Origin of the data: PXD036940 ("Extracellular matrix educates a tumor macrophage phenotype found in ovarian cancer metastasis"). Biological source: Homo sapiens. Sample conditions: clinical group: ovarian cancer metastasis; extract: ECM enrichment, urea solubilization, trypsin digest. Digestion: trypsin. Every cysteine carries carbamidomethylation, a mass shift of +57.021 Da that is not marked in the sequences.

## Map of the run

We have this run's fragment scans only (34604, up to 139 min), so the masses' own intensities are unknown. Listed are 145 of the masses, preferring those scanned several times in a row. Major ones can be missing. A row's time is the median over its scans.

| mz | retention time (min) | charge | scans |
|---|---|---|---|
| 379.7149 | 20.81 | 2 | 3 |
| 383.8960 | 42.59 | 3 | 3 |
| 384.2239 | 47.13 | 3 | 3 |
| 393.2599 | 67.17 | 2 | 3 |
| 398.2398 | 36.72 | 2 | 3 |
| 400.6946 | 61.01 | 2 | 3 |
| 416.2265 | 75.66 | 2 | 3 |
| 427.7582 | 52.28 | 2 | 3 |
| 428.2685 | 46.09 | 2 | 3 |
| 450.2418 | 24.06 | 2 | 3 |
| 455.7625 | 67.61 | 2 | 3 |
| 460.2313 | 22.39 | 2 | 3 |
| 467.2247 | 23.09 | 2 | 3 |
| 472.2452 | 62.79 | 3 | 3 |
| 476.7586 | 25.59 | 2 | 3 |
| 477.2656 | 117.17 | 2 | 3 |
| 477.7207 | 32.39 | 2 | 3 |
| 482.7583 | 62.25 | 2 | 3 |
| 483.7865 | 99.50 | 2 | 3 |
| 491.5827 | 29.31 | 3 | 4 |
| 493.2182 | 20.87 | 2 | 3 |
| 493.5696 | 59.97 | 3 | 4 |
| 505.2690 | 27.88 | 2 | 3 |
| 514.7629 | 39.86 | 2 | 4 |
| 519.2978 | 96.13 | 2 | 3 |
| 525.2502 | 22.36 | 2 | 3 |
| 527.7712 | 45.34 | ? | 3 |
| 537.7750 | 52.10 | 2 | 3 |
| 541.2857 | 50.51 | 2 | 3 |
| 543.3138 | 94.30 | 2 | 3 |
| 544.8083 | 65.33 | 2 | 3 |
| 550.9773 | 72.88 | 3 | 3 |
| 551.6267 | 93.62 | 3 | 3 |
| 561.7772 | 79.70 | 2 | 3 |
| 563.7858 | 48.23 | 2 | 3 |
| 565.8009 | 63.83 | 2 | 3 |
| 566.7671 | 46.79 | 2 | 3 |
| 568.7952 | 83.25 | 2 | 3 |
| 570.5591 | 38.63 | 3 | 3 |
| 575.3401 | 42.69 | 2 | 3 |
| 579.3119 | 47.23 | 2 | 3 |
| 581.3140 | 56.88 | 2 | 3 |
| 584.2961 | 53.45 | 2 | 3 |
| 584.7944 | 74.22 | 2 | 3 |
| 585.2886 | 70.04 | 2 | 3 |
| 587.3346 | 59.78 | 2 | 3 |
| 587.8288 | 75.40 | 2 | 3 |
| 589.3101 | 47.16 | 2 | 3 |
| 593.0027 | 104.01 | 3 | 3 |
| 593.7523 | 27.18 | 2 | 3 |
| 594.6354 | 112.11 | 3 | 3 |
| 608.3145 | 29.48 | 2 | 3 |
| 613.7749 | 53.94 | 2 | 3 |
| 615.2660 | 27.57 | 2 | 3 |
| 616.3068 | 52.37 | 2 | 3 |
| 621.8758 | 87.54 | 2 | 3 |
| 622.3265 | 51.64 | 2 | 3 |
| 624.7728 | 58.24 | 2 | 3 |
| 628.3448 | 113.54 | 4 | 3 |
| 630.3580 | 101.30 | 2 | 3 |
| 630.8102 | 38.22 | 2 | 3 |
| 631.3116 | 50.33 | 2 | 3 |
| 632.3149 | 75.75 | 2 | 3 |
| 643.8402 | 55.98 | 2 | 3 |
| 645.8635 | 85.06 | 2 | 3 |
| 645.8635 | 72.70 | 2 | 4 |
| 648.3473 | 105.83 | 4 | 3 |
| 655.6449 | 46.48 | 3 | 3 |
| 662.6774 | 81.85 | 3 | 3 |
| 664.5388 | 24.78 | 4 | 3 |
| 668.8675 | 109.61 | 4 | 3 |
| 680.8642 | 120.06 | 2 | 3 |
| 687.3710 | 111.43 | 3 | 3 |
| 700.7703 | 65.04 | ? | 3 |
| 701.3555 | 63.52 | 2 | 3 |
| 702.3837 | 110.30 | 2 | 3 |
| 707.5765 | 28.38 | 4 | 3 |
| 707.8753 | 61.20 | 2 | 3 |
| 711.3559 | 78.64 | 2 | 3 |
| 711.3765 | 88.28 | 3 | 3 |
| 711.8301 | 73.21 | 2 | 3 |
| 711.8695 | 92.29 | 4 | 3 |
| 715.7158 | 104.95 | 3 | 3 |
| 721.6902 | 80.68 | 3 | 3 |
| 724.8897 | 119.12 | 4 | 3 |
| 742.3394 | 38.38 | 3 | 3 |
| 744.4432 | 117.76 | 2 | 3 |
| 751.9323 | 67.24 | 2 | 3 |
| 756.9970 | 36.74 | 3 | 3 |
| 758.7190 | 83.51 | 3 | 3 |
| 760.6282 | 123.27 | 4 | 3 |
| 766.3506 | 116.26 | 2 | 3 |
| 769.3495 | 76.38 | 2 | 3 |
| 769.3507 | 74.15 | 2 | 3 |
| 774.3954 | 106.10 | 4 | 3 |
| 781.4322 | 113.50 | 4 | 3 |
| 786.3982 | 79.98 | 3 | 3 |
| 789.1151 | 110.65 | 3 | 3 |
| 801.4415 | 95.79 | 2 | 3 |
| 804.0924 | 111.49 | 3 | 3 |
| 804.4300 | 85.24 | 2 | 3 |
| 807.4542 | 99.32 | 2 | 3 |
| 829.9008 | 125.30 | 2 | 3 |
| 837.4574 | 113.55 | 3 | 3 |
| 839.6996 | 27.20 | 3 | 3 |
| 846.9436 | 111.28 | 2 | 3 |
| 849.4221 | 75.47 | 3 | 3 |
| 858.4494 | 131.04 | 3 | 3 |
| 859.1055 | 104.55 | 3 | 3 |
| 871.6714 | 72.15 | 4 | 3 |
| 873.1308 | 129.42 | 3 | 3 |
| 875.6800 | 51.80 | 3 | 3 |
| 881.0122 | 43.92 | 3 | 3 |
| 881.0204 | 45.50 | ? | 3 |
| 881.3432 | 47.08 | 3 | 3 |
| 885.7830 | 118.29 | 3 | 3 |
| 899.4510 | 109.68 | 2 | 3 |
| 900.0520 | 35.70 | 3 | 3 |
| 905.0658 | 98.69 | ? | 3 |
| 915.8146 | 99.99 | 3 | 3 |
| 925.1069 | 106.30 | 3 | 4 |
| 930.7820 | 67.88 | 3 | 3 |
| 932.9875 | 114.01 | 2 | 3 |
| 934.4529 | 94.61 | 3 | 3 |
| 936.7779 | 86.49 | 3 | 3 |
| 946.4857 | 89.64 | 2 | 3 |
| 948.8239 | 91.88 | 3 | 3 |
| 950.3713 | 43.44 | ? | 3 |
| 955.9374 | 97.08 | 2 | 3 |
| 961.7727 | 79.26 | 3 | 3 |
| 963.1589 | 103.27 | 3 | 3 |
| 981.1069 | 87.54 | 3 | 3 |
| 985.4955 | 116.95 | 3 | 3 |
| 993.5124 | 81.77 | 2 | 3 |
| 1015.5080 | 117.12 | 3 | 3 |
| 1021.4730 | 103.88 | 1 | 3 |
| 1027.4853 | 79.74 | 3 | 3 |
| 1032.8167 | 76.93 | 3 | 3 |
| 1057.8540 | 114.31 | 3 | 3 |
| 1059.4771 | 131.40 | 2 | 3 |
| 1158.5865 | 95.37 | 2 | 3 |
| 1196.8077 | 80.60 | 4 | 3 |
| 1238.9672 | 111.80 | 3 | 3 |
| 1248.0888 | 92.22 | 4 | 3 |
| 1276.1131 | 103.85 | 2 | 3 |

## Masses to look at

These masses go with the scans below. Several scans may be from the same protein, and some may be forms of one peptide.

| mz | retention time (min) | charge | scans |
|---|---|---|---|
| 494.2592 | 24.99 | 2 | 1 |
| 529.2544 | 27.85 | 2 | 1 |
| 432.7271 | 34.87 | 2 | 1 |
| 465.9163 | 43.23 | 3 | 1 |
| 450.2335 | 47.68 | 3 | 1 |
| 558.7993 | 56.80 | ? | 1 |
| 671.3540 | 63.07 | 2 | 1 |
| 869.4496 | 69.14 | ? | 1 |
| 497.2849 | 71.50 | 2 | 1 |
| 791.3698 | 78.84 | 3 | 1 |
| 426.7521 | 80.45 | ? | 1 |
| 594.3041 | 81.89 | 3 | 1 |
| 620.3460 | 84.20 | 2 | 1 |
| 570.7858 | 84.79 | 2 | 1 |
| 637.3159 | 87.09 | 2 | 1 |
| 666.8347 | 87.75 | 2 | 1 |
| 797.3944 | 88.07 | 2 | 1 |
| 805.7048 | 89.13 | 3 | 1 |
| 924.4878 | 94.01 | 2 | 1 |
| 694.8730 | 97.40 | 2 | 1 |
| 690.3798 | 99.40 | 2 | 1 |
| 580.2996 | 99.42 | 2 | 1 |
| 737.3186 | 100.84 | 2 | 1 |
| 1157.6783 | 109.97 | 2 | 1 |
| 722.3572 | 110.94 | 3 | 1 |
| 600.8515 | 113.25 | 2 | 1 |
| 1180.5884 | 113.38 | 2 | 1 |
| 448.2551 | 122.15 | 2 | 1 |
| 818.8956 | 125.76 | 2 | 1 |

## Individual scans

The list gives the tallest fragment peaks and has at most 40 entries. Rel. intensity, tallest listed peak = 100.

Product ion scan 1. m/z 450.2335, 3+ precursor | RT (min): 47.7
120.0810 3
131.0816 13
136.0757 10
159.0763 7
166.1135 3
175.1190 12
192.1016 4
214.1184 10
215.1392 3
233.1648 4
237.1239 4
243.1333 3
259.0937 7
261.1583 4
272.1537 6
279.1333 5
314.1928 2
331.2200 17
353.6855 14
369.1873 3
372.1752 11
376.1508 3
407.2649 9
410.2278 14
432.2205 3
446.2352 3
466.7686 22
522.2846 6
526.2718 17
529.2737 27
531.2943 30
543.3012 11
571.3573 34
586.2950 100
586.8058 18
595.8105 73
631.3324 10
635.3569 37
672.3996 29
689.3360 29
Peptide matches:
#1 SAEELIYPDRR, probability 99%
Explained peaks: 131.0816 -> a2 | 136.0757 -> imm Y | 159.0763 -> b2 | 166.1135 -> y2²⁺ | 175.1190 -> y1 | 215.1392 -> internal EL-CO | 243.1333 -> internal EL | 259.0937 -> internal EE | 272.1537 -> y4²⁺ | 314.1928 -> y2-NH3 | 331.2200 -> y2 | 353.6855 -> y5²⁺ | 369.1873 -> internal PDR | 372.1752 -> internal EEL | 376.1508 -> internal YPD | 410.2278 -> y6²⁺ | 466.7686 -> y7²⁺ | 522.2846 -> y8-H2O²⁺ | 526.2718 -> y4-NH3 | 531.2943 -> y8²⁺ | 543.3012 -> y4 | 586.8058 -> y9-H2O²⁺ | 595.8105 -> y9²⁺ | 631.3324 -> y10²⁺ | 689.3360 -> y5-NH3

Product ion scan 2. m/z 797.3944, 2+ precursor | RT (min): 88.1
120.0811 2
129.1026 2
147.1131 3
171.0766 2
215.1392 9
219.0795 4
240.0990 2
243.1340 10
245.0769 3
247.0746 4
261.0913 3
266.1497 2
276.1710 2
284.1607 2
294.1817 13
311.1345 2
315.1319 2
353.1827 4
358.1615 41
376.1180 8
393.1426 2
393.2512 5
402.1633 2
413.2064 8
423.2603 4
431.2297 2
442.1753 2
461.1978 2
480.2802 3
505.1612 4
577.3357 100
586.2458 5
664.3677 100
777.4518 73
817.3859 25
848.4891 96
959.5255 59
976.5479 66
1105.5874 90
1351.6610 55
Peptide matches:
#1 LEDMEQALSPSVFK, probability 99%
Explained peaks: 120.0811 -> imm F | 129.1026 -> y1-H2O | 147.1131 -> y1 | 215.1392 -> a2 | 219.0795 -> internal DM-CO | 243.1340 -> b2 | 245.0769 -> internal ED | 247.0746 -> internal DM | 261.0913 -> internal ME | 266.1497 -> internal PSV-H2O | 276.1710 -> y2-H2O | 284.1607 -> internal PSV | 294.1817 -> y2 | 358.1615 -> b3 | 376.1180 -> internal EDM | 393.2512 -> y3 | 431.2297 -> internal PSVF | 480.2802 -> y4 | 505.1612 -> internal EDME | 577.3357 -> y5 | 664.3677 -> y6 | 777.4518 -> y7 | 848.4891 -> y8 | 959.5255 -> y9-NH3 | 976.5479 -> y9 | 1105.5874 -> y10 | 1351.6610 -> y12

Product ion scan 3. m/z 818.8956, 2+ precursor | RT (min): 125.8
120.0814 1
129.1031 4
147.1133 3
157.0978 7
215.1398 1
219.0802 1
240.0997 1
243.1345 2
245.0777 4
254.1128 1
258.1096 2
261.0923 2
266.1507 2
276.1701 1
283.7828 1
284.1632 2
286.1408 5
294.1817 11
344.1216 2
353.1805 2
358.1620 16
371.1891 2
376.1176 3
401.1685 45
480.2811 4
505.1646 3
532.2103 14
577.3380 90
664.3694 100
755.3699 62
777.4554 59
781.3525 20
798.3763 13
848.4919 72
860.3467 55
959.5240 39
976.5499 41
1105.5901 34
Relative to scan 2, this peptide measures about 43.00 Da heavier. Shared peaks include that scan's y2, y4, y5, y6, y7, y8, y9 and y10. Moved by the same mass: scan 2's b2 to 286.1408, b3 to 401.1685.
Peptide matches:
#1 [Carbamyl]-LEDMEQALSPSVFK, probability 90%
Explained peaks: 120.0814 -> imm F | 129.1031 -> a1 | 147.1133 -> y1 | 157.0978 -> b1 | 240.0997 -> internal EQ-H2O | 245.0777 -> internal ED | 258.1096 -> internal EQ | 261.0923 -> internal ME | 266.1507 -> internal PSV-H2O | 276.1701 -> y2-H2O | 284.1632 -> internal PSV | 286.1408 -> b2 | 294.1817 -> y2 | 376.1176 -> internal EDM | 401.1685 -> b3 | 480.2811 -> y4 | 505.1646 -> internal EDME | 532.2103 -> b4 | 577.3380 -> y5 | 664.3694 -> y6 | 777.4554 -> y7 | 848.4919 -> y8 | 860.3467 -> b7 | 959.5240 -> y9-NH3 | 976.5499 -> y9 | 1105.5901 -> y10

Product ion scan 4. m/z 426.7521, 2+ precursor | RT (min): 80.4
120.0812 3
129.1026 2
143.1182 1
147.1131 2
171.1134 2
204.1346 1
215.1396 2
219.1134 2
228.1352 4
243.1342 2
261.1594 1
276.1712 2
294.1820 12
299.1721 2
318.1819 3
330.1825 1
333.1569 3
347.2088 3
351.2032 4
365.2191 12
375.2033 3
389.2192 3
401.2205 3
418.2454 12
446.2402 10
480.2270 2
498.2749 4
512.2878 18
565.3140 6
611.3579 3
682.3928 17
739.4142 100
Peptide matches:
#1 IGGIFAFK, probability 99%
Explained peaks: 120.0812 -> imm F | 129.1026 -> y1-H2O | 143.1182 -> a2 | 147.1131 -> y1 | 171.1134 -> b2 | 219.1134 -> internal FA | 228.1352 -> b3 | 261.1594 -> internal IF | 276.1712 -> y2-H2O | 294.1820 -> y2 | 318.1819 -> internal GIF | 347.2088 -> y3-H2O | 365.2191 -> y3 | 375.2033 -> internal GGIF | 389.2192 -> internal GIFA | 512.2878 -> y4 | 682.3928 -> y6 | 739.4142 -> y7

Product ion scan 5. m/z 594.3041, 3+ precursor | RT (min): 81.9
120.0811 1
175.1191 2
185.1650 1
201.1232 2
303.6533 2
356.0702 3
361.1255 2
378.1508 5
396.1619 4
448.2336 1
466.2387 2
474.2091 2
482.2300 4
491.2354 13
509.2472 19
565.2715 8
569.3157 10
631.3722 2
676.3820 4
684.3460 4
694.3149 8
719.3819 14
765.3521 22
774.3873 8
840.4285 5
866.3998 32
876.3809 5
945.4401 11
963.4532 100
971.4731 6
Peptide matches:
#1 [Carbamyl]-HGGTIPIVPTAEFQDR, probability 85%
Explained peaks: 120.0811 -> imm F | 175.1191 -> y1 | 303.6533 -> b6²⁺ | 378.1508 -> b4-H2O | 396.1619 -> b4 | 482.2300 -> y8²⁺ | 491.2354 -> b5-H2O | 509.2472 -> b5 | 565.2715 -> y4 | 694.3149 -> y5 | 719.3819 -> b7 | 765.3521 -> y6 | 866.3998 -> y7 | 945.4401 -> y8-H2O | 963.4532 -> y8

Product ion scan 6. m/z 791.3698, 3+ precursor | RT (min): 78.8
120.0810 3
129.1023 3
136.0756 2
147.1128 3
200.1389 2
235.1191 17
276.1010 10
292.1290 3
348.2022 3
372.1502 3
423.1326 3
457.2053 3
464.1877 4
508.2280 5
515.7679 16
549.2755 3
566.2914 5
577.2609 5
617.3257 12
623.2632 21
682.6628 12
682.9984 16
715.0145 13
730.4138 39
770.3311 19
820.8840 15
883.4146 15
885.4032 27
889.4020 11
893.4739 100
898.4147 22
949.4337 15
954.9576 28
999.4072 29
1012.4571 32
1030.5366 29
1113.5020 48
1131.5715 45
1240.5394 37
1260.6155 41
Peptide matches:
#1 NDPHLCDFIETHYLNEQVK, probability 99%
Explained peaks: 120.0810 -> imm F | 129.1023 -> y1-H2O | 136.0756 -> imm Y | 147.1128 -> y1 | 235.1191 -> internal PH | 348.2022 -> internal PHL | 372.1502 -> internal NEQ | 423.1326 -> internal CDF | 464.1877 -> b4 | 515.7679 -> y8²⁺ | 566.2914 -> y9²⁺ | 617.3257 -> y5 | 623.2632 -> internal PHLCD | 682.6628 -> y16³⁺ | 682.9984 -> y16³⁺ 13C | 715.0145 -> y17³⁺ | 730.4138 -> y6 | 770.3311 -> internal PHLCDF | 889.4020 -> y14-H2O²⁺ | 893.4739 -> y7 | 898.4147 -> y14²⁺ | 954.9576 -> y15²⁺ | 999.4072 -> b8 | 1030.5366 -> y8 | 1113.5020 -> b18²⁺ | 1131.5715 -> y9 | 1260.6155 -> y10

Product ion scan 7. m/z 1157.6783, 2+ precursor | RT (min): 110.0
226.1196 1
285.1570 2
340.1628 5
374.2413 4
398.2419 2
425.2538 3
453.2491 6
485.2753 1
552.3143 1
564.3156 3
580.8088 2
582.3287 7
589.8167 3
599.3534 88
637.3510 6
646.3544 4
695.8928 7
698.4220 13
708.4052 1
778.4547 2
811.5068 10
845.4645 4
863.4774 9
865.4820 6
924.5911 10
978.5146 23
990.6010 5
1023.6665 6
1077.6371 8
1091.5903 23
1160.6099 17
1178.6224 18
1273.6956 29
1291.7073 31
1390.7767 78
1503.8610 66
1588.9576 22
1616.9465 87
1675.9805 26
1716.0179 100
Peptide matches:
#1 VGQLQLSHN[Deamidated]LSLVILVPQNLK, probability 99%
Explained peaks: 226.1196 -> internal PQ | 285.1570 -> b3 | 340.1628 -> internal PQN | 374.2413 -> y3 | 398.2419 -> b4 | 453.2491 -> internal PQNL | 485.2753 -> y4-NH3 | 580.8088 -> b11-H2O²⁺ | 582.3287 -> y5-NH3 | 589.8167 -> b11²⁺ | 599.3534 -> y5 | 637.3510 -> b12-H2O²⁺ | 646.3544 -> b12²⁺ | 695.8928 -> b13²⁺ | 698.4220 -> y6 | 708.4052 -> b7-H2O | 811.5068 -> y7 | 845.4645 -> b8-H2O | 863.4774 -> b8 | 924.5911 -> y8 | 978.5146 -> b9 | 1023.6665 -> y9 | 1091.5903 -> b10 | 1160.6099 -> b11-H2O | 1178.6224 -> b11 | 1273.6956 -> b12-H2O | 1291.7073 -> b12 | 1390.7767 -> b13 | 1503.8610 -> b14 | 1588.9576 -> y14 | 1616.9465 -> b15 | 1675.9805 -> y15 | 1716.0179 -> b16

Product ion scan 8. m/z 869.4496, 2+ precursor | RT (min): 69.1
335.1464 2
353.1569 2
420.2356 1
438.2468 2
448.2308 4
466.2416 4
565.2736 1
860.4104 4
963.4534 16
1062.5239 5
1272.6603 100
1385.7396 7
Relative to scan 5, this peptide measures about 43.01 Da lighter. Recurring here: that scan's y4 and y8. Shifted by that mass: that scan's b4 to 353.1569, b5 to 466.2416.
Peptide matches:
#1 HGGTIPIVPTAEFQDR, probability 90%
Explained peaks: 335.1464 -> b4-H2O | 353.1569 -> b4 | 438.2468 -> a5 | 448.2308 -> b5-H2O | 466.2416 -> b5 | 565.2736 -> y4 | 963.4534 -> y8 | 1062.5239 -> y9 | 1272.6603 -> y11 | 1385.7396 -> y12

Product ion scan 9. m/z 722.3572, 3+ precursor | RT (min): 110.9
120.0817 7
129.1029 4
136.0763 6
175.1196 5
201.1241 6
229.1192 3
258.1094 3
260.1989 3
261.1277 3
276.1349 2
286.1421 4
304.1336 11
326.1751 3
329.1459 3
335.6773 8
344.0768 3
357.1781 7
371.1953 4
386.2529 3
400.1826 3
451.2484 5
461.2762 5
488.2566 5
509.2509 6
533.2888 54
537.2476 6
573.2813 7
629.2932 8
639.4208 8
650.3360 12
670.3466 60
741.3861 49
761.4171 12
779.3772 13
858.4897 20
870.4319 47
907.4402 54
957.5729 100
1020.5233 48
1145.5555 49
Peptide matches:
#1 [Carbamyl]-GLDAHLEQIFQEAHGMVAR, probability 80%
Explained peaks: 120.0817 -> imm F | 175.1196 -> y1 | 201.1241 -> internal LD-CO | 229.1192 -> internal LD | 258.1094 -> internal EQ | 276.1349 -> internal FQ | 329.1459 -> b3 | 335.6773 -> y6²⁺ | 371.1953 -> y7²⁺ | 400.1826 -> b4 | 509.2509 -> a5 | 533.2888 -> y5 | 537.2476 -> b5 | 573.2813 -> y10²⁺ | 650.3360 -> b6 | 670.3466 -> y6 | 741.3861 -> y7 | 779.3772 -> b7 | 870.4319 -> y8 | 907.4402 -> b8 | 1020.5233 -> b9 | 1145.5555 -> y10

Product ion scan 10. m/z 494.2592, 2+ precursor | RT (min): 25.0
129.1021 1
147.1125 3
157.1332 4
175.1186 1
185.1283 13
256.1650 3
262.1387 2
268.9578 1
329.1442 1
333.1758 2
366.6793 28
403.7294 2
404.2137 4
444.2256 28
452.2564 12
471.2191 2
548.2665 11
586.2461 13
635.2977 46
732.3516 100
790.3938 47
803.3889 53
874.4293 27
Peptide matches:
#1 IAAPSGSAADK, probability 99%
Explained peaks: 129.1021 -> y1-H2O | 147.1125 -> y1 | 157.1332 -> a2 | 185.1283 -> b2 | 256.1650 -> b3 | 262.1387 -> y2 | 329.1442 -> internal PSGS | 333.1758 -> y3 | 366.6793 -> y8²⁺ | 404.2137 -> y4 | 471.2191 -> internal PSGSAA | 548.2665 -> y6 | 635.2977 -> y7 | 732.3516 -> y8 | 803.3889 -> y9 | 874.4293 -> y10

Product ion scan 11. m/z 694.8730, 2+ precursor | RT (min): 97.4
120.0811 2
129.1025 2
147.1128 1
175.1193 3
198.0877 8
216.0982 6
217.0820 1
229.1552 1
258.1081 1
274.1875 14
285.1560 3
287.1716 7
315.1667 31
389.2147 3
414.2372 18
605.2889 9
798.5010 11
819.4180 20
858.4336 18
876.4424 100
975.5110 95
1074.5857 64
Peptide matches:
#1 [Carbamyl]-TAVVVGTITDDVR, probability 90%
Explained peaks: 175.1193 -> y1 | 198.0877 -> b2-H2O | 216.0982 -> b2 | 217.0820 -> internal TD | 274.1875 -> y2 | 287.1716 -> a3 | 315.1667 -> b3 | 389.2147 -> y3 | 414.2372 -> b4 | 605.2889 -> y5 | 819.4180 -> y7 | 858.4336 -> y8-H2O | 876.4424 -> y8 | 975.5110 -> y9 | 1074.5857 -> y10

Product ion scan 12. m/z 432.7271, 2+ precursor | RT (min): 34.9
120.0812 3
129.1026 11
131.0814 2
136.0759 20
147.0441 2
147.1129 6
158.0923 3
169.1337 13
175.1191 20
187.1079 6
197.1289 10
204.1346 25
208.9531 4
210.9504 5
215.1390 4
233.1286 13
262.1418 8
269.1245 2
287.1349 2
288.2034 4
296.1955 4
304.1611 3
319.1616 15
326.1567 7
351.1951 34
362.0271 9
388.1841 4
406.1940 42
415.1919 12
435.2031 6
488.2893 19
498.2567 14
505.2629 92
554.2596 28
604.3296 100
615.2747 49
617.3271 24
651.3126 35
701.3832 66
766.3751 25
Peptide matches:
#1 YPVVSDGK, probability 99%
Explained peaks: 129.1026 -> y1-H2O | 136.0759 -> imm Y | 147.1129 -> y1 | 169.1337 -> internal PV-CO | 187.1079 -> y2-NH3 | 197.1289 -> internal PV | 204.1346 -> y2 | 233.1286 -> a2 | 296.1955 -> internal PVV | 319.1616 -> y3 | 351.1951 -> y7²⁺ | 388.1841 -> y4-H2O | 406.1940 -> y4 | 498.2567 -> internal PVVSD | 505.2629 -> y5 | 604.3296 -> y6 | 701.3832 -> y7

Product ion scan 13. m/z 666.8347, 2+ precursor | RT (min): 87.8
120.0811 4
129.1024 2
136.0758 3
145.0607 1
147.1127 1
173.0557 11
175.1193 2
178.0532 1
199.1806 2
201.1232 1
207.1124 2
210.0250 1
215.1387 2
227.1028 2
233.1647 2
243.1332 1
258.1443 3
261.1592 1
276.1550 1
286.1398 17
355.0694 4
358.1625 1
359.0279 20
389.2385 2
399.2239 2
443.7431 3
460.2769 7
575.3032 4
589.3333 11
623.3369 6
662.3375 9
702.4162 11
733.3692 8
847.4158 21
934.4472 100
Peptide matches:
#1 [Carbamyl]-ELISNASDALEK, probability 90%
Explained peaks: 129.1024 -> y1-H2O | 145.0607 -> a1 | 147.1127 -> y1 | 173.0557 -> b1 | 201.1232 -> internal IS | 215.1387 -> internal LE-CO | 243.1332 -> internal LE | 258.1443 -> a2 | 276.1550 -> y2 | 286.1398 -> b2 | 389.2385 -> y3 | 399.2239 -> b3 | 460.2769 -> y4 | 575.3032 -> y5 | 662.3375 -> y6 | 733.3692 -> y7 | 847.4158 -> y8 | 934.4472 -> y9

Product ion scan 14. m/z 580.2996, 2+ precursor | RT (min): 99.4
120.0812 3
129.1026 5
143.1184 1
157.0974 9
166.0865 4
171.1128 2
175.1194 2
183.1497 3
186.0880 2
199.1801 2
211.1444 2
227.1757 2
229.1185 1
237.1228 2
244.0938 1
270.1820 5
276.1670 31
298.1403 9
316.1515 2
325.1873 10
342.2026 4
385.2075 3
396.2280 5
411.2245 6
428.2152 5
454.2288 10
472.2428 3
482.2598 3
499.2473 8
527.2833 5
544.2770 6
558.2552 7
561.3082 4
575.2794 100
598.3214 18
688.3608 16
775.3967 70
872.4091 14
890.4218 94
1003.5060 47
Peptide matches:
#1 [Carbamyl]-LLDSLPSDTR, probability 85%
Explained peaks: 129.1026 -> a1 | 157.0974 -> b1 | 175.1194 -> y1 | 183.1497 -> internal LP-CO | 211.1444 -> internal LP | 229.1185 -> internal LD | 270.1820 -> b2 | 276.1670 -> y2 | 298.1403 -> internal LDS-H2O | 316.1515 -> internal LDS | 385.2075 -> b3 | 454.2288 -> b4-H2O | 472.2428 -> b4 | 558.2552 -> y5-NH3 | 575.2794 -> y5 | 688.3608 -> y6 | 775.3967 -> y7 | 872.4091 -> y8-H2O | 890.4218 -> y8 | 1003.5060 -> y9

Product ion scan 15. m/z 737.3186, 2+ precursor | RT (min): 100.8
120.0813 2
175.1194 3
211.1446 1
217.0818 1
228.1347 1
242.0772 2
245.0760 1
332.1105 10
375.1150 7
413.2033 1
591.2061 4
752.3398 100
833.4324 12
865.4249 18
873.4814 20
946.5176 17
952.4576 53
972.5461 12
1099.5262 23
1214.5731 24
Peptide matches:
#1 [Carbamyl]-SEDFSLPAYMDR, probability 85%
Explained peaks: 120.0813 -> imm F | 175.1194 -> y1 | 211.1446 -> internal LP | 217.0818 -> internal ED-CO | 242.0772 -> b2-H2O | 245.0760 -> internal ED | 375.1150 -> b3 | 591.2061 -> b5-H2O | 752.3398 -> y6 | 865.4249 -> y7 | 952.4576 -> y8 | 1099.5262 -> y9

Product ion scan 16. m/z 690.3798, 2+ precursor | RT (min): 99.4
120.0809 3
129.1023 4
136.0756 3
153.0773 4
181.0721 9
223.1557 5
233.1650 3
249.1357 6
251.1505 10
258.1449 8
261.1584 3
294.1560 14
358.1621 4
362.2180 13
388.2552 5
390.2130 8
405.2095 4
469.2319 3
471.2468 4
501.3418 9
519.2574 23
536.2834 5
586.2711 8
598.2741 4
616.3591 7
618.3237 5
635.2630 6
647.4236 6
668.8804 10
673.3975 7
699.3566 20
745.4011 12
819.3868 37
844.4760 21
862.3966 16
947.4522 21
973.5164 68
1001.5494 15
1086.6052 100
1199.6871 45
Peptide matches:
#1 [Carbamyl]-HLLEVEDLLQK, probability 90%
Explained peaks: 129.1023 -> y1-H2O | 153.0773 -> a1 | 181.0721 -> b1 | 258.1449 -> y2-NH3 | 294.1560 -> b2 | 358.1621 -> internal EVE | 388.2552 -> y3 | 471.2468 -> internal LEVE | 501.3418 -> y4 | 536.2834 -> b4 | 616.3591 -> y5 | 745.4011 -> y6 | 844.4760 -> y7 | 973.5164 -> y8 | 1086.6052 -> y9 | 1199.6871 -> y10

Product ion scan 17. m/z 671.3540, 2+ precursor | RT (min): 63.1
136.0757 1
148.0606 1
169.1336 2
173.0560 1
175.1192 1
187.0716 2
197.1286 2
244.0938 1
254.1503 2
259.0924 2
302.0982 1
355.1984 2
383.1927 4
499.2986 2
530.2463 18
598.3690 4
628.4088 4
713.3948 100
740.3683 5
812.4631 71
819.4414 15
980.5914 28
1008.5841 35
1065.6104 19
Peptide matches:
#1 RTGAIVDVPVGEE, probability 99%
Explained peaks: 148.0606 -> y1 | 169.1336 -> internal VP-CO | 187.0716 -> internal GE | 197.1286 -> internal VP | 254.1503 -> internal PVG | 259.0924 -> y2-H2O | 383.1927 -> internal PVGE | 499.2986 -> b5 | 530.2463 -> y5 | 598.3690 -> b6 | 713.3948 -> b7 | 812.4631 -> b8 | 980.5914 -> a10 | 1008.5841 -> b10 | 1065.6104 -> b11

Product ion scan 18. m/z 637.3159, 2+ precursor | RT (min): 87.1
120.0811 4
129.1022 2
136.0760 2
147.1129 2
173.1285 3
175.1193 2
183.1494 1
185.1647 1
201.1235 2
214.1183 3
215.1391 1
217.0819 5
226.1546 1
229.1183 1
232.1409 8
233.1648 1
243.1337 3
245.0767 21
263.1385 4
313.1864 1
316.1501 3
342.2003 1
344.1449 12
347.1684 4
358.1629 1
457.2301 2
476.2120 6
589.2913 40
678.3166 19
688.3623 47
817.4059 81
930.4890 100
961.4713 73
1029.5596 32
Peptide matches:
#1 DEVLEVLEDGR, probability 99%
Explained peaks: 175.1193 -> y1 | 201.1235 -> internal EV-CO | 215.1391 -> internal LE-CO | 217.0819 -> a2 | 229.1183 -> internal EV | 232.1409 -> y2 | 243.1337 -> internal LE | 245.0767 -> b2 | 316.1501 -> a3 | 342.2003 -> internal EVL | 344.1449 -> b3 | 347.1684 -> y3 | 358.1629 -> internal LED | 457.2301 -> b4 | 476.2120 -> y4 | 589.2913 -> y5 | 688.3623 -> y6 | 817.4059 -> y7 | 930.4890 -> y8 | 1029.5596 -> y9

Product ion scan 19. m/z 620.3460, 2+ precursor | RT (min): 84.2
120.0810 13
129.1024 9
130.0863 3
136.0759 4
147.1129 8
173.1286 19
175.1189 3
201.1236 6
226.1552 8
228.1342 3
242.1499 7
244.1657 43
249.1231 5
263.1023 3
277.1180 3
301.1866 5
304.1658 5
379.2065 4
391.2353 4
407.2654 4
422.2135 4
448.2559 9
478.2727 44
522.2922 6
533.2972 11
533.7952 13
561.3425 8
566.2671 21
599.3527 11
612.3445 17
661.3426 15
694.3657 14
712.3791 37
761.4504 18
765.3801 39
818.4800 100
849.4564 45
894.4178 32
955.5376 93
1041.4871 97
Peptide matches:
#1 [Carbamyl]-LQHGSILGFPK, probability 85%
Explained peaks: 120.0810 -> imm F | 129.1024 -> a1 | 130.0863 -> y1-NH3 | 147.1129 -> y1 | 173.1286 -> internal SI-CO | 201.1236 -> internal SI | 226.1552 -> y2-H2O | 244.1657 -> y2 | 391.2353 -> y3 | 422.2135 -> b3 | 448.2559 -> y4 | 478.2727 -> y9²⁺ | 533.2972 -> y10-H2O²⁺ | 533.7952 -> y10-NH3²⁺ | 561.3425 -> y5 | 566.2671 -> b5 | 661.3426 -> b6-H2O | 761.4504 -> y7 | 818.4800 -> y8 | 849.4564 -> b8 | 955.5376 -> y9

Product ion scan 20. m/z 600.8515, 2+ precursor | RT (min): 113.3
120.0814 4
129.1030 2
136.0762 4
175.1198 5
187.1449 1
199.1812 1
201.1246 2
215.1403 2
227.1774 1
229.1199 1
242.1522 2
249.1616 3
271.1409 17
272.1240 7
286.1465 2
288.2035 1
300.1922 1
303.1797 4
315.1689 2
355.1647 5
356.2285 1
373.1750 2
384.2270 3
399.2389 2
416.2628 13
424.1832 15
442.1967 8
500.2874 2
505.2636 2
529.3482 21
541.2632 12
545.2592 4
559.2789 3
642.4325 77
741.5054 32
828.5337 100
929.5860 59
Peptide matches:
#1 [Carbamyl]-DLTSVLILQR, probability 85%
Explained peaks: 175.1198 -> y1 | 187.1449 -> internal LT-CO | 199.1812 -> internal LI-CO | 215.1403 -> internal LT | 227.1774 -> internal LI | 242.1522 -> internal LQ | 272.1240 -> b2 | 300.1922 -> internal SVL | 303.1797 -> y2 | 355.1647 -> b3-H2O | 373.1750 -> b3 | 399.2389 -> y3-NH3 | 416.2628 -> y3 | 442.1967 -> b4-H2O | 529.3482 -> y4 | 541.2632 -> b5-H2O | 559.2789 -> b5 | 642.4325 -> y5 | 741.5054 -> y6 | 828.5337 -> y7 | 929.5860 -> y8

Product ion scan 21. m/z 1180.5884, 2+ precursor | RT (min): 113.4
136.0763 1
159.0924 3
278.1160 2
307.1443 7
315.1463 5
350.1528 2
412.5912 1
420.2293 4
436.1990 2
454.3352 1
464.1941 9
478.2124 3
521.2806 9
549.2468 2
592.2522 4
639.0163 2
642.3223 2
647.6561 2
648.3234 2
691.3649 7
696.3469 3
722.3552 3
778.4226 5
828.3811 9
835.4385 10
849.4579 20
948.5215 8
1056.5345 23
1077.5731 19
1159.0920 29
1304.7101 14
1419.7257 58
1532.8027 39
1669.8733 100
Peptide matches:
#1 [Carbamyl]-AYWQVHLDQVEVASGLTLCK, probability 85%
Explained peaks: 136.0763 -> imm Y | 159.0924 -> imm W | 278.1160 -> b2 | 307.1443 -> y2 | 315.1463 -> internal WQ | 350.1528 -> internal YW | 420.2293 -> y3 | 436.1990 -> a3 | 464.1941 -> b3 | 478.2124 -> internal YWQ | 521.2806 -> y4 | 592.2522 -> b4 | 642.3223 -> b10²⁺ | 778.4226 -> y7 | 828.3811 -> b6 | 835.4385 -> y15²⁺ | 849.4579 -> y8 | 948.5215 -> y9 | 1077.5731 -> y10 | 1304.7101 -> y12 | 1419.7257 -> y13 | 1532.8027 -> y14 | 1669.8733 -> y15

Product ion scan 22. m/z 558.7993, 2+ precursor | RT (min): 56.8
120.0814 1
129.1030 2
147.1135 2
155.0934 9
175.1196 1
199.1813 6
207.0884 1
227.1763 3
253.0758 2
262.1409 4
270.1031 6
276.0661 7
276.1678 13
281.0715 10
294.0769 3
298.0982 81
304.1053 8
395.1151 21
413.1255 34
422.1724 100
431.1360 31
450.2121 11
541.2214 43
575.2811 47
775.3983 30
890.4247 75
Compared with scan 14, the neutral mass is about 43.00 Da lighter. The peaks in common include that scan's y1, y2, y5, y7 and y8. Moved by the same mass: scan 14's b2 to 227.1763.
Peptide matches:
#1 LLDSLPSDTR, probability 98%
Explained peaks: 175.1196 -> y1 | 199.1813 -> a2 | 227.1763 -> b2 | 276.1678 -> y2 | 575.2811 -> y5 | 775.3983 -> y7 | 890.4247 -> y8

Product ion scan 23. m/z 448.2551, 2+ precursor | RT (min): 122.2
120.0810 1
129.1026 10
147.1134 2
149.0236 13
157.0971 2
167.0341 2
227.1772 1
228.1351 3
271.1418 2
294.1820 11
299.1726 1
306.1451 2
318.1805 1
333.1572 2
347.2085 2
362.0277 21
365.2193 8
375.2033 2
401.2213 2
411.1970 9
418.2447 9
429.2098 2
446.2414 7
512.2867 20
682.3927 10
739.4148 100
Relative to scan 4, this peptide measures about 43.01 Da heavier. Recurring here: scan 4's y1, y2, y3, y4, y6 and y7. Shifted by that mass: scan 4's b3 to 271.1418.
Peptide matches:
#1 [Carbamyl]-IGGIFAFK, probability 85%
Explained peaks: 120.0810 -> imm F | 129.1026 -> a1 | 147.1134 -> y1 | 157.0971 -> b1 | 228.1351 -> internal GGI | 271.1418 -> b3 | 294.1820 -> y2 | 318.1805 -> internal GIF | 347.2085 -> y3-H2O | 365.2193 -> y3 | 375.2033 -> internal GGIF | 512.2867 -> y4 | 682.3927 -> y6 | 739.4148 -> y7

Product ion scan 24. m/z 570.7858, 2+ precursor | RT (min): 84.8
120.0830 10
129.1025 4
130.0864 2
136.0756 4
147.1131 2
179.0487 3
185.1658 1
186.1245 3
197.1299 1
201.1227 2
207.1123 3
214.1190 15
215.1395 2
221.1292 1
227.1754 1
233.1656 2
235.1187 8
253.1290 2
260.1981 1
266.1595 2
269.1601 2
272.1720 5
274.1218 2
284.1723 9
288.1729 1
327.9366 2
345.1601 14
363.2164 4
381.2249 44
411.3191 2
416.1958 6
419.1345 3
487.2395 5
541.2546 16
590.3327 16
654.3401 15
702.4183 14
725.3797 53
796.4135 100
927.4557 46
Peptide matches:
#1 [Carbamyl]-GLMAALCPHK, probability 90%
Explained peaks: 129.1025 -> y1-H2O | 130.0864 -> y1-NH3 | 147.1131 -> y1 | 186.1245 -> a2 | 214.1190 -> b2 | 235.1187 -> internal PH | 266.1595 -> y2-H2O | 274.1218 -> internal LC | 284.1723 -> y2 | 345.1601 -> b3 | 363.2164 -> y3-H2O | 381.2249 -> y3 | 416.1958 -> b4 | 487.2395 -> b5 | 541.2546 -> y4 | 654.3401 -> y5 | 725.3797 -> y6 | 796.4135 -> y7 | 927.4557 -> y8

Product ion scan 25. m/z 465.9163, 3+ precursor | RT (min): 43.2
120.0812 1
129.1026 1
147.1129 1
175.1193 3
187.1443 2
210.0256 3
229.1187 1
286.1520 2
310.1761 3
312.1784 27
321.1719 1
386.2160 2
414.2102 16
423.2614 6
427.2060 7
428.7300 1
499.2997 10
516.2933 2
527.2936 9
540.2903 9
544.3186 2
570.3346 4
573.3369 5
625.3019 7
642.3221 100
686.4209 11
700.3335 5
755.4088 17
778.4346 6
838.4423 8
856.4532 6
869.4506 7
Peptide matches:
#1 REQIN[Deamidated]ITLDHR, probability 99%
Explained peaks: 175.1193 -> y1 | 229.1187 -> internal IN[Deamidated] | 286.1520 -> b2 | 312.1784 -> y2 | 321.1719 -> y5²⁺ | 386.2160 -> a3 | 414.2102 -> b3 | 427.2060 -> y3 | 428.7300 -> b7²⁺ | 499.2997 -> a4 | 527.2936 -> b4 | 540.2903 -> y4 | 642.3221 -> b5 | 755.4088 -> b6 | 838.4423 -> b7-H2O | 856.4532 -> b7 | 869.4506 -> y7

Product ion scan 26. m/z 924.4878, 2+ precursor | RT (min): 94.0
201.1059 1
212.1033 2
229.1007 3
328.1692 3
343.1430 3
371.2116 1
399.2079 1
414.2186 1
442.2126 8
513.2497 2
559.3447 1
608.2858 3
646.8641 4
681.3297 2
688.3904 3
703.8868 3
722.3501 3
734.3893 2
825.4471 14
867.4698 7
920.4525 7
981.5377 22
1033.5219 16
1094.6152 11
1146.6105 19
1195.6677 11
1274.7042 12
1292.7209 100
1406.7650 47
Peptide matches:
#1 [Carbamyl]-APMVNPTLGVHEADLLK, probability 85%
Explained peaks: 201.1059 -> internal PM-CO | 212.1033 -> b2 | 229.1007 -> internal PM | 328.1692 -> internal PMV | 343.1430 -> b3 | 414.2186 -> a4 | 442.2126 -> b4 | 559.3447 -> y5 | 646.8641 -> y12²⁺ | 688.3904 -> y6 | 703.8868 -> y13²⁺ | 825.4471 -> y7 | 867.4698 -> y16²⁺ | 981.5377 -> y9 | 1094.6152 -> y10 | 1195.6677 -> y11 | 1274.7042 -> y12-H2O | 1292.7209 -> y12 | 1406.7650 -> y13

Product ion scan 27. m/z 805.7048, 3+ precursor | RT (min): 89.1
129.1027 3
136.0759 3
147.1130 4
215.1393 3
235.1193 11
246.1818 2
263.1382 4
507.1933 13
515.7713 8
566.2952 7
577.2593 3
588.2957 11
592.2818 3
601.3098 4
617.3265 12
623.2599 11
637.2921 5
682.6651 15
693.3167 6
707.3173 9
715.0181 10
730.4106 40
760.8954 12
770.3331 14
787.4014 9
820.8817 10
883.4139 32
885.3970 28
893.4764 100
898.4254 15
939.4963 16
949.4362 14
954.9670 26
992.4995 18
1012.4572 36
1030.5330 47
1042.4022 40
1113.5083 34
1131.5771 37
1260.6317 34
Compared with scan 6, this peptide measures about 43.00 Da heavier. Recurring here: scan 6's y8²⁺, y9, y9²⁺, y10, y14²⁺, y15²⁺, y16³⁺ and y17³⁺. Shifted by that mass: scan 6's b4 to 507.1933, b8 to 1042.4022.
Peptide matches:
#1 [Carbamyl]-NDPHLCDFIETHYLNEQVK, probability 70%
Explained peaks: 129.1027 -> y1-H2O | 136.0759 -> imm Y | 147.1130 -> y1 | 235.1193 -> internal PH | 246.1818 -> y2 | 507.1933 -> b4 | 515.7713 -> y8²⁺ | 566.2952 -> y9²⁺ | 617.3265 -> y5 | 623.2599 -> internal PHLCD | 682.6651 -> y16³⁺ | 715.0181 -> y17³⁺ | 730.4106 -> y6 | 760.8954 -> y12²⁺ | 770.3331 -> internal PHLCDF | 893.4764 -> y7 | 898.4254 -> y14²⁺ | 954.9670 -> y15²⁺ | 1030.5330 -> y8 | 1042.4022 -> b8 | 1131.5771 -> y9 | 1260.6317 -> y10

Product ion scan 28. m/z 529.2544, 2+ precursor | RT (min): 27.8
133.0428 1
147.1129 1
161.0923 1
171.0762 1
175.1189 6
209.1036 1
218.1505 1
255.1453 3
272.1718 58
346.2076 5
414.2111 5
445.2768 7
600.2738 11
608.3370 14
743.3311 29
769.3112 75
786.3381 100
Peptide matches:
#1 [Carbamyl]-RVDADADPR, probability 70%
Explained peaks: 175.1189 -> y1 | 255.1453 -> y2-NH3 | 272.1718 -> y2 | 414.2111 -> b3 | 600.2738 -> b5 | 769.3112 -> b7-NH3 | 786.3381 -> b7

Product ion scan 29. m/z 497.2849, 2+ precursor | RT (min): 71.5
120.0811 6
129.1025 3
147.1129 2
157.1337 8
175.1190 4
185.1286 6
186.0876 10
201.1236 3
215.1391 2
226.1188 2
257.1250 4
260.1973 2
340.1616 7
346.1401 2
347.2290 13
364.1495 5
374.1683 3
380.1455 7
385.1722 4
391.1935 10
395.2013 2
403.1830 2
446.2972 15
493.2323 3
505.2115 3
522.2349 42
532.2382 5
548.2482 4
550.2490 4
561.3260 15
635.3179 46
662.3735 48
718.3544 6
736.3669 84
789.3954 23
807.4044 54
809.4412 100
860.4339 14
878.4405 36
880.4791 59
Peptide matches:
#1 LAFTDVSIK, probability 99%
Explained peaks: 120.0811 -> imm F | 129.1025 -> y1-H2O | 147.1129 -> y1 | 157.1337 -> a2 | 185.1286 -> b2 | 201.1236 -> internal SI | 215.1391 -> y4-NH3²⁺ | 260.1973 -> y2 | 346.1401 -> internal FTD-H2O | 347.2290 -> y3 | 364.1495 -> internal FTD | 403.1830 -> internal TDVS | 446.2972 -> y4 | 561.3260 -> y5 | 662.3735 -> y6 | 809.4412 -> y7 | 880.4791 -> y8

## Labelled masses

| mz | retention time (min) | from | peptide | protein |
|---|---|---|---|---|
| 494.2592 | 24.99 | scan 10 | IAAPSGSAADK | ATIC |
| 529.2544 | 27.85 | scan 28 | [Carbamyl]-RVDADADPR (uncertain) | CD14, if the peptide is right |
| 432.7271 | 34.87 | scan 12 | YPVVSDGK | PLOD1 |
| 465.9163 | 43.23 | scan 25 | REQIN[Deamidated]ITLDHR | PLOD1 |
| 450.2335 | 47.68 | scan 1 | SAEELIYPDRR | PLOD1 |
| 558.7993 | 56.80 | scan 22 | LLDSLPSDTR | SERPING1 |
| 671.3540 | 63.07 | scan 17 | RTGAIVDVPVGEE | ATP5F1A |
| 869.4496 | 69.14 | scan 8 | HGGTIPIVPTAEFQDR | GLUD1 |
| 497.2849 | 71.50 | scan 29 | LAFTDVSIK | MX1 |
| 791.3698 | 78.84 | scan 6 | NDPHLCDFIETHYLNEQVK | FTH1 |
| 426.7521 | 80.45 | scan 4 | IGGIFAFK | SCP2 |
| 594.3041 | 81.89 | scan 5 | [Carbamyl]-HGGTIPIVPTAEFQDR | GLUD1 |
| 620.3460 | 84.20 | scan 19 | [Carbamyl]-LQHGSILGFPK | GLUD1 (or a close relative) |
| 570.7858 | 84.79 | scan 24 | [Carbamyl]-GLMAALCPHK | CD14 |
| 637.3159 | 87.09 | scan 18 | DEVLEVLEDGR | EPS8L2 |
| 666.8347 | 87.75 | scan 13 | [Carbamyl]-ELISNASDALEK | TRAP1 |
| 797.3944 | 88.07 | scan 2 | LEDMEQALSPSVFK | SERPING1 |
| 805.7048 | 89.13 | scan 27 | [Carbamyl]-NDPHLCDFIETHYLNEQVK (uncertain) | FTH1, if the peptide is right |
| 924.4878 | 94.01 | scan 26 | [Carbamyl]-APMVNPTLGVHEADLLK | NNT |
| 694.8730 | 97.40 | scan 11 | [Carbamyl]-TAVVVGTITDDVR | RPL18 |
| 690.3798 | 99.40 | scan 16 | [Carbamyl]-HLLEVEDLLQK | SPTB |
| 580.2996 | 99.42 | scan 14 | [Carbamyl]-LLDSLPSDTR | SERPING1 |
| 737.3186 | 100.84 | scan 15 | [Carbamyl]-SEDFSLPAYMDR | COX4I1 |
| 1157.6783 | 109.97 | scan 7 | VGQLQLSHN[Deamidated]LSLVILVPQNLK | SERPING1 |
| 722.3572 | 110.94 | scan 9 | [Carbamyl]-GLDAHLEQIFQEAHGMVAR (uncertain) | SPTB, if the peptide is right |
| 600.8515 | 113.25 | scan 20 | [Carbamyl]-DLTSVLILQR | SPTB |
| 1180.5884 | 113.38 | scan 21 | [Carbamyl]-AYWQVHLDQVEVASGLTLCK | CTSD |
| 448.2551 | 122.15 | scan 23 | [Carbamyl]-IGGIFAFK | SCP2 |
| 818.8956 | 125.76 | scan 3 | [Carbamyl]-LEDMEQALSPSVFK | SERPING1 |

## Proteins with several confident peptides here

- Scans 1, 12 and 25: 3 peptides of Procollagen-lysine,2-oxoglutarate 5-dioxygenase 1 (PLOD1, Q02809). These scans cover residues 127-137, 142-149 and 193-203 of its 727 residues.
- Scans 2, 3, 7, 14 and 22: 3 peptides of Plasma protease C1 inhibitor (SERPING1, P05155). These scans cover residues 277-286, 344-364 and 367-380 of its 500 residues.
- Scans 5, 8 and 19: 2 peptides of Glutamate dehydrogenase 1, mitochondrial (GLUD1, P00367). These scans cover residues 353-363 and 481-496 of its 558 residues. 1 of the peptides could also come from a close relative.
- Scans 16 and 20: 2 peptides of Spectrin beta chain, erythrocytic (SPTB, P11277). These scans cover residues 559-569 and 668-677 of its 2137 residues. Scan 9 may belong here too.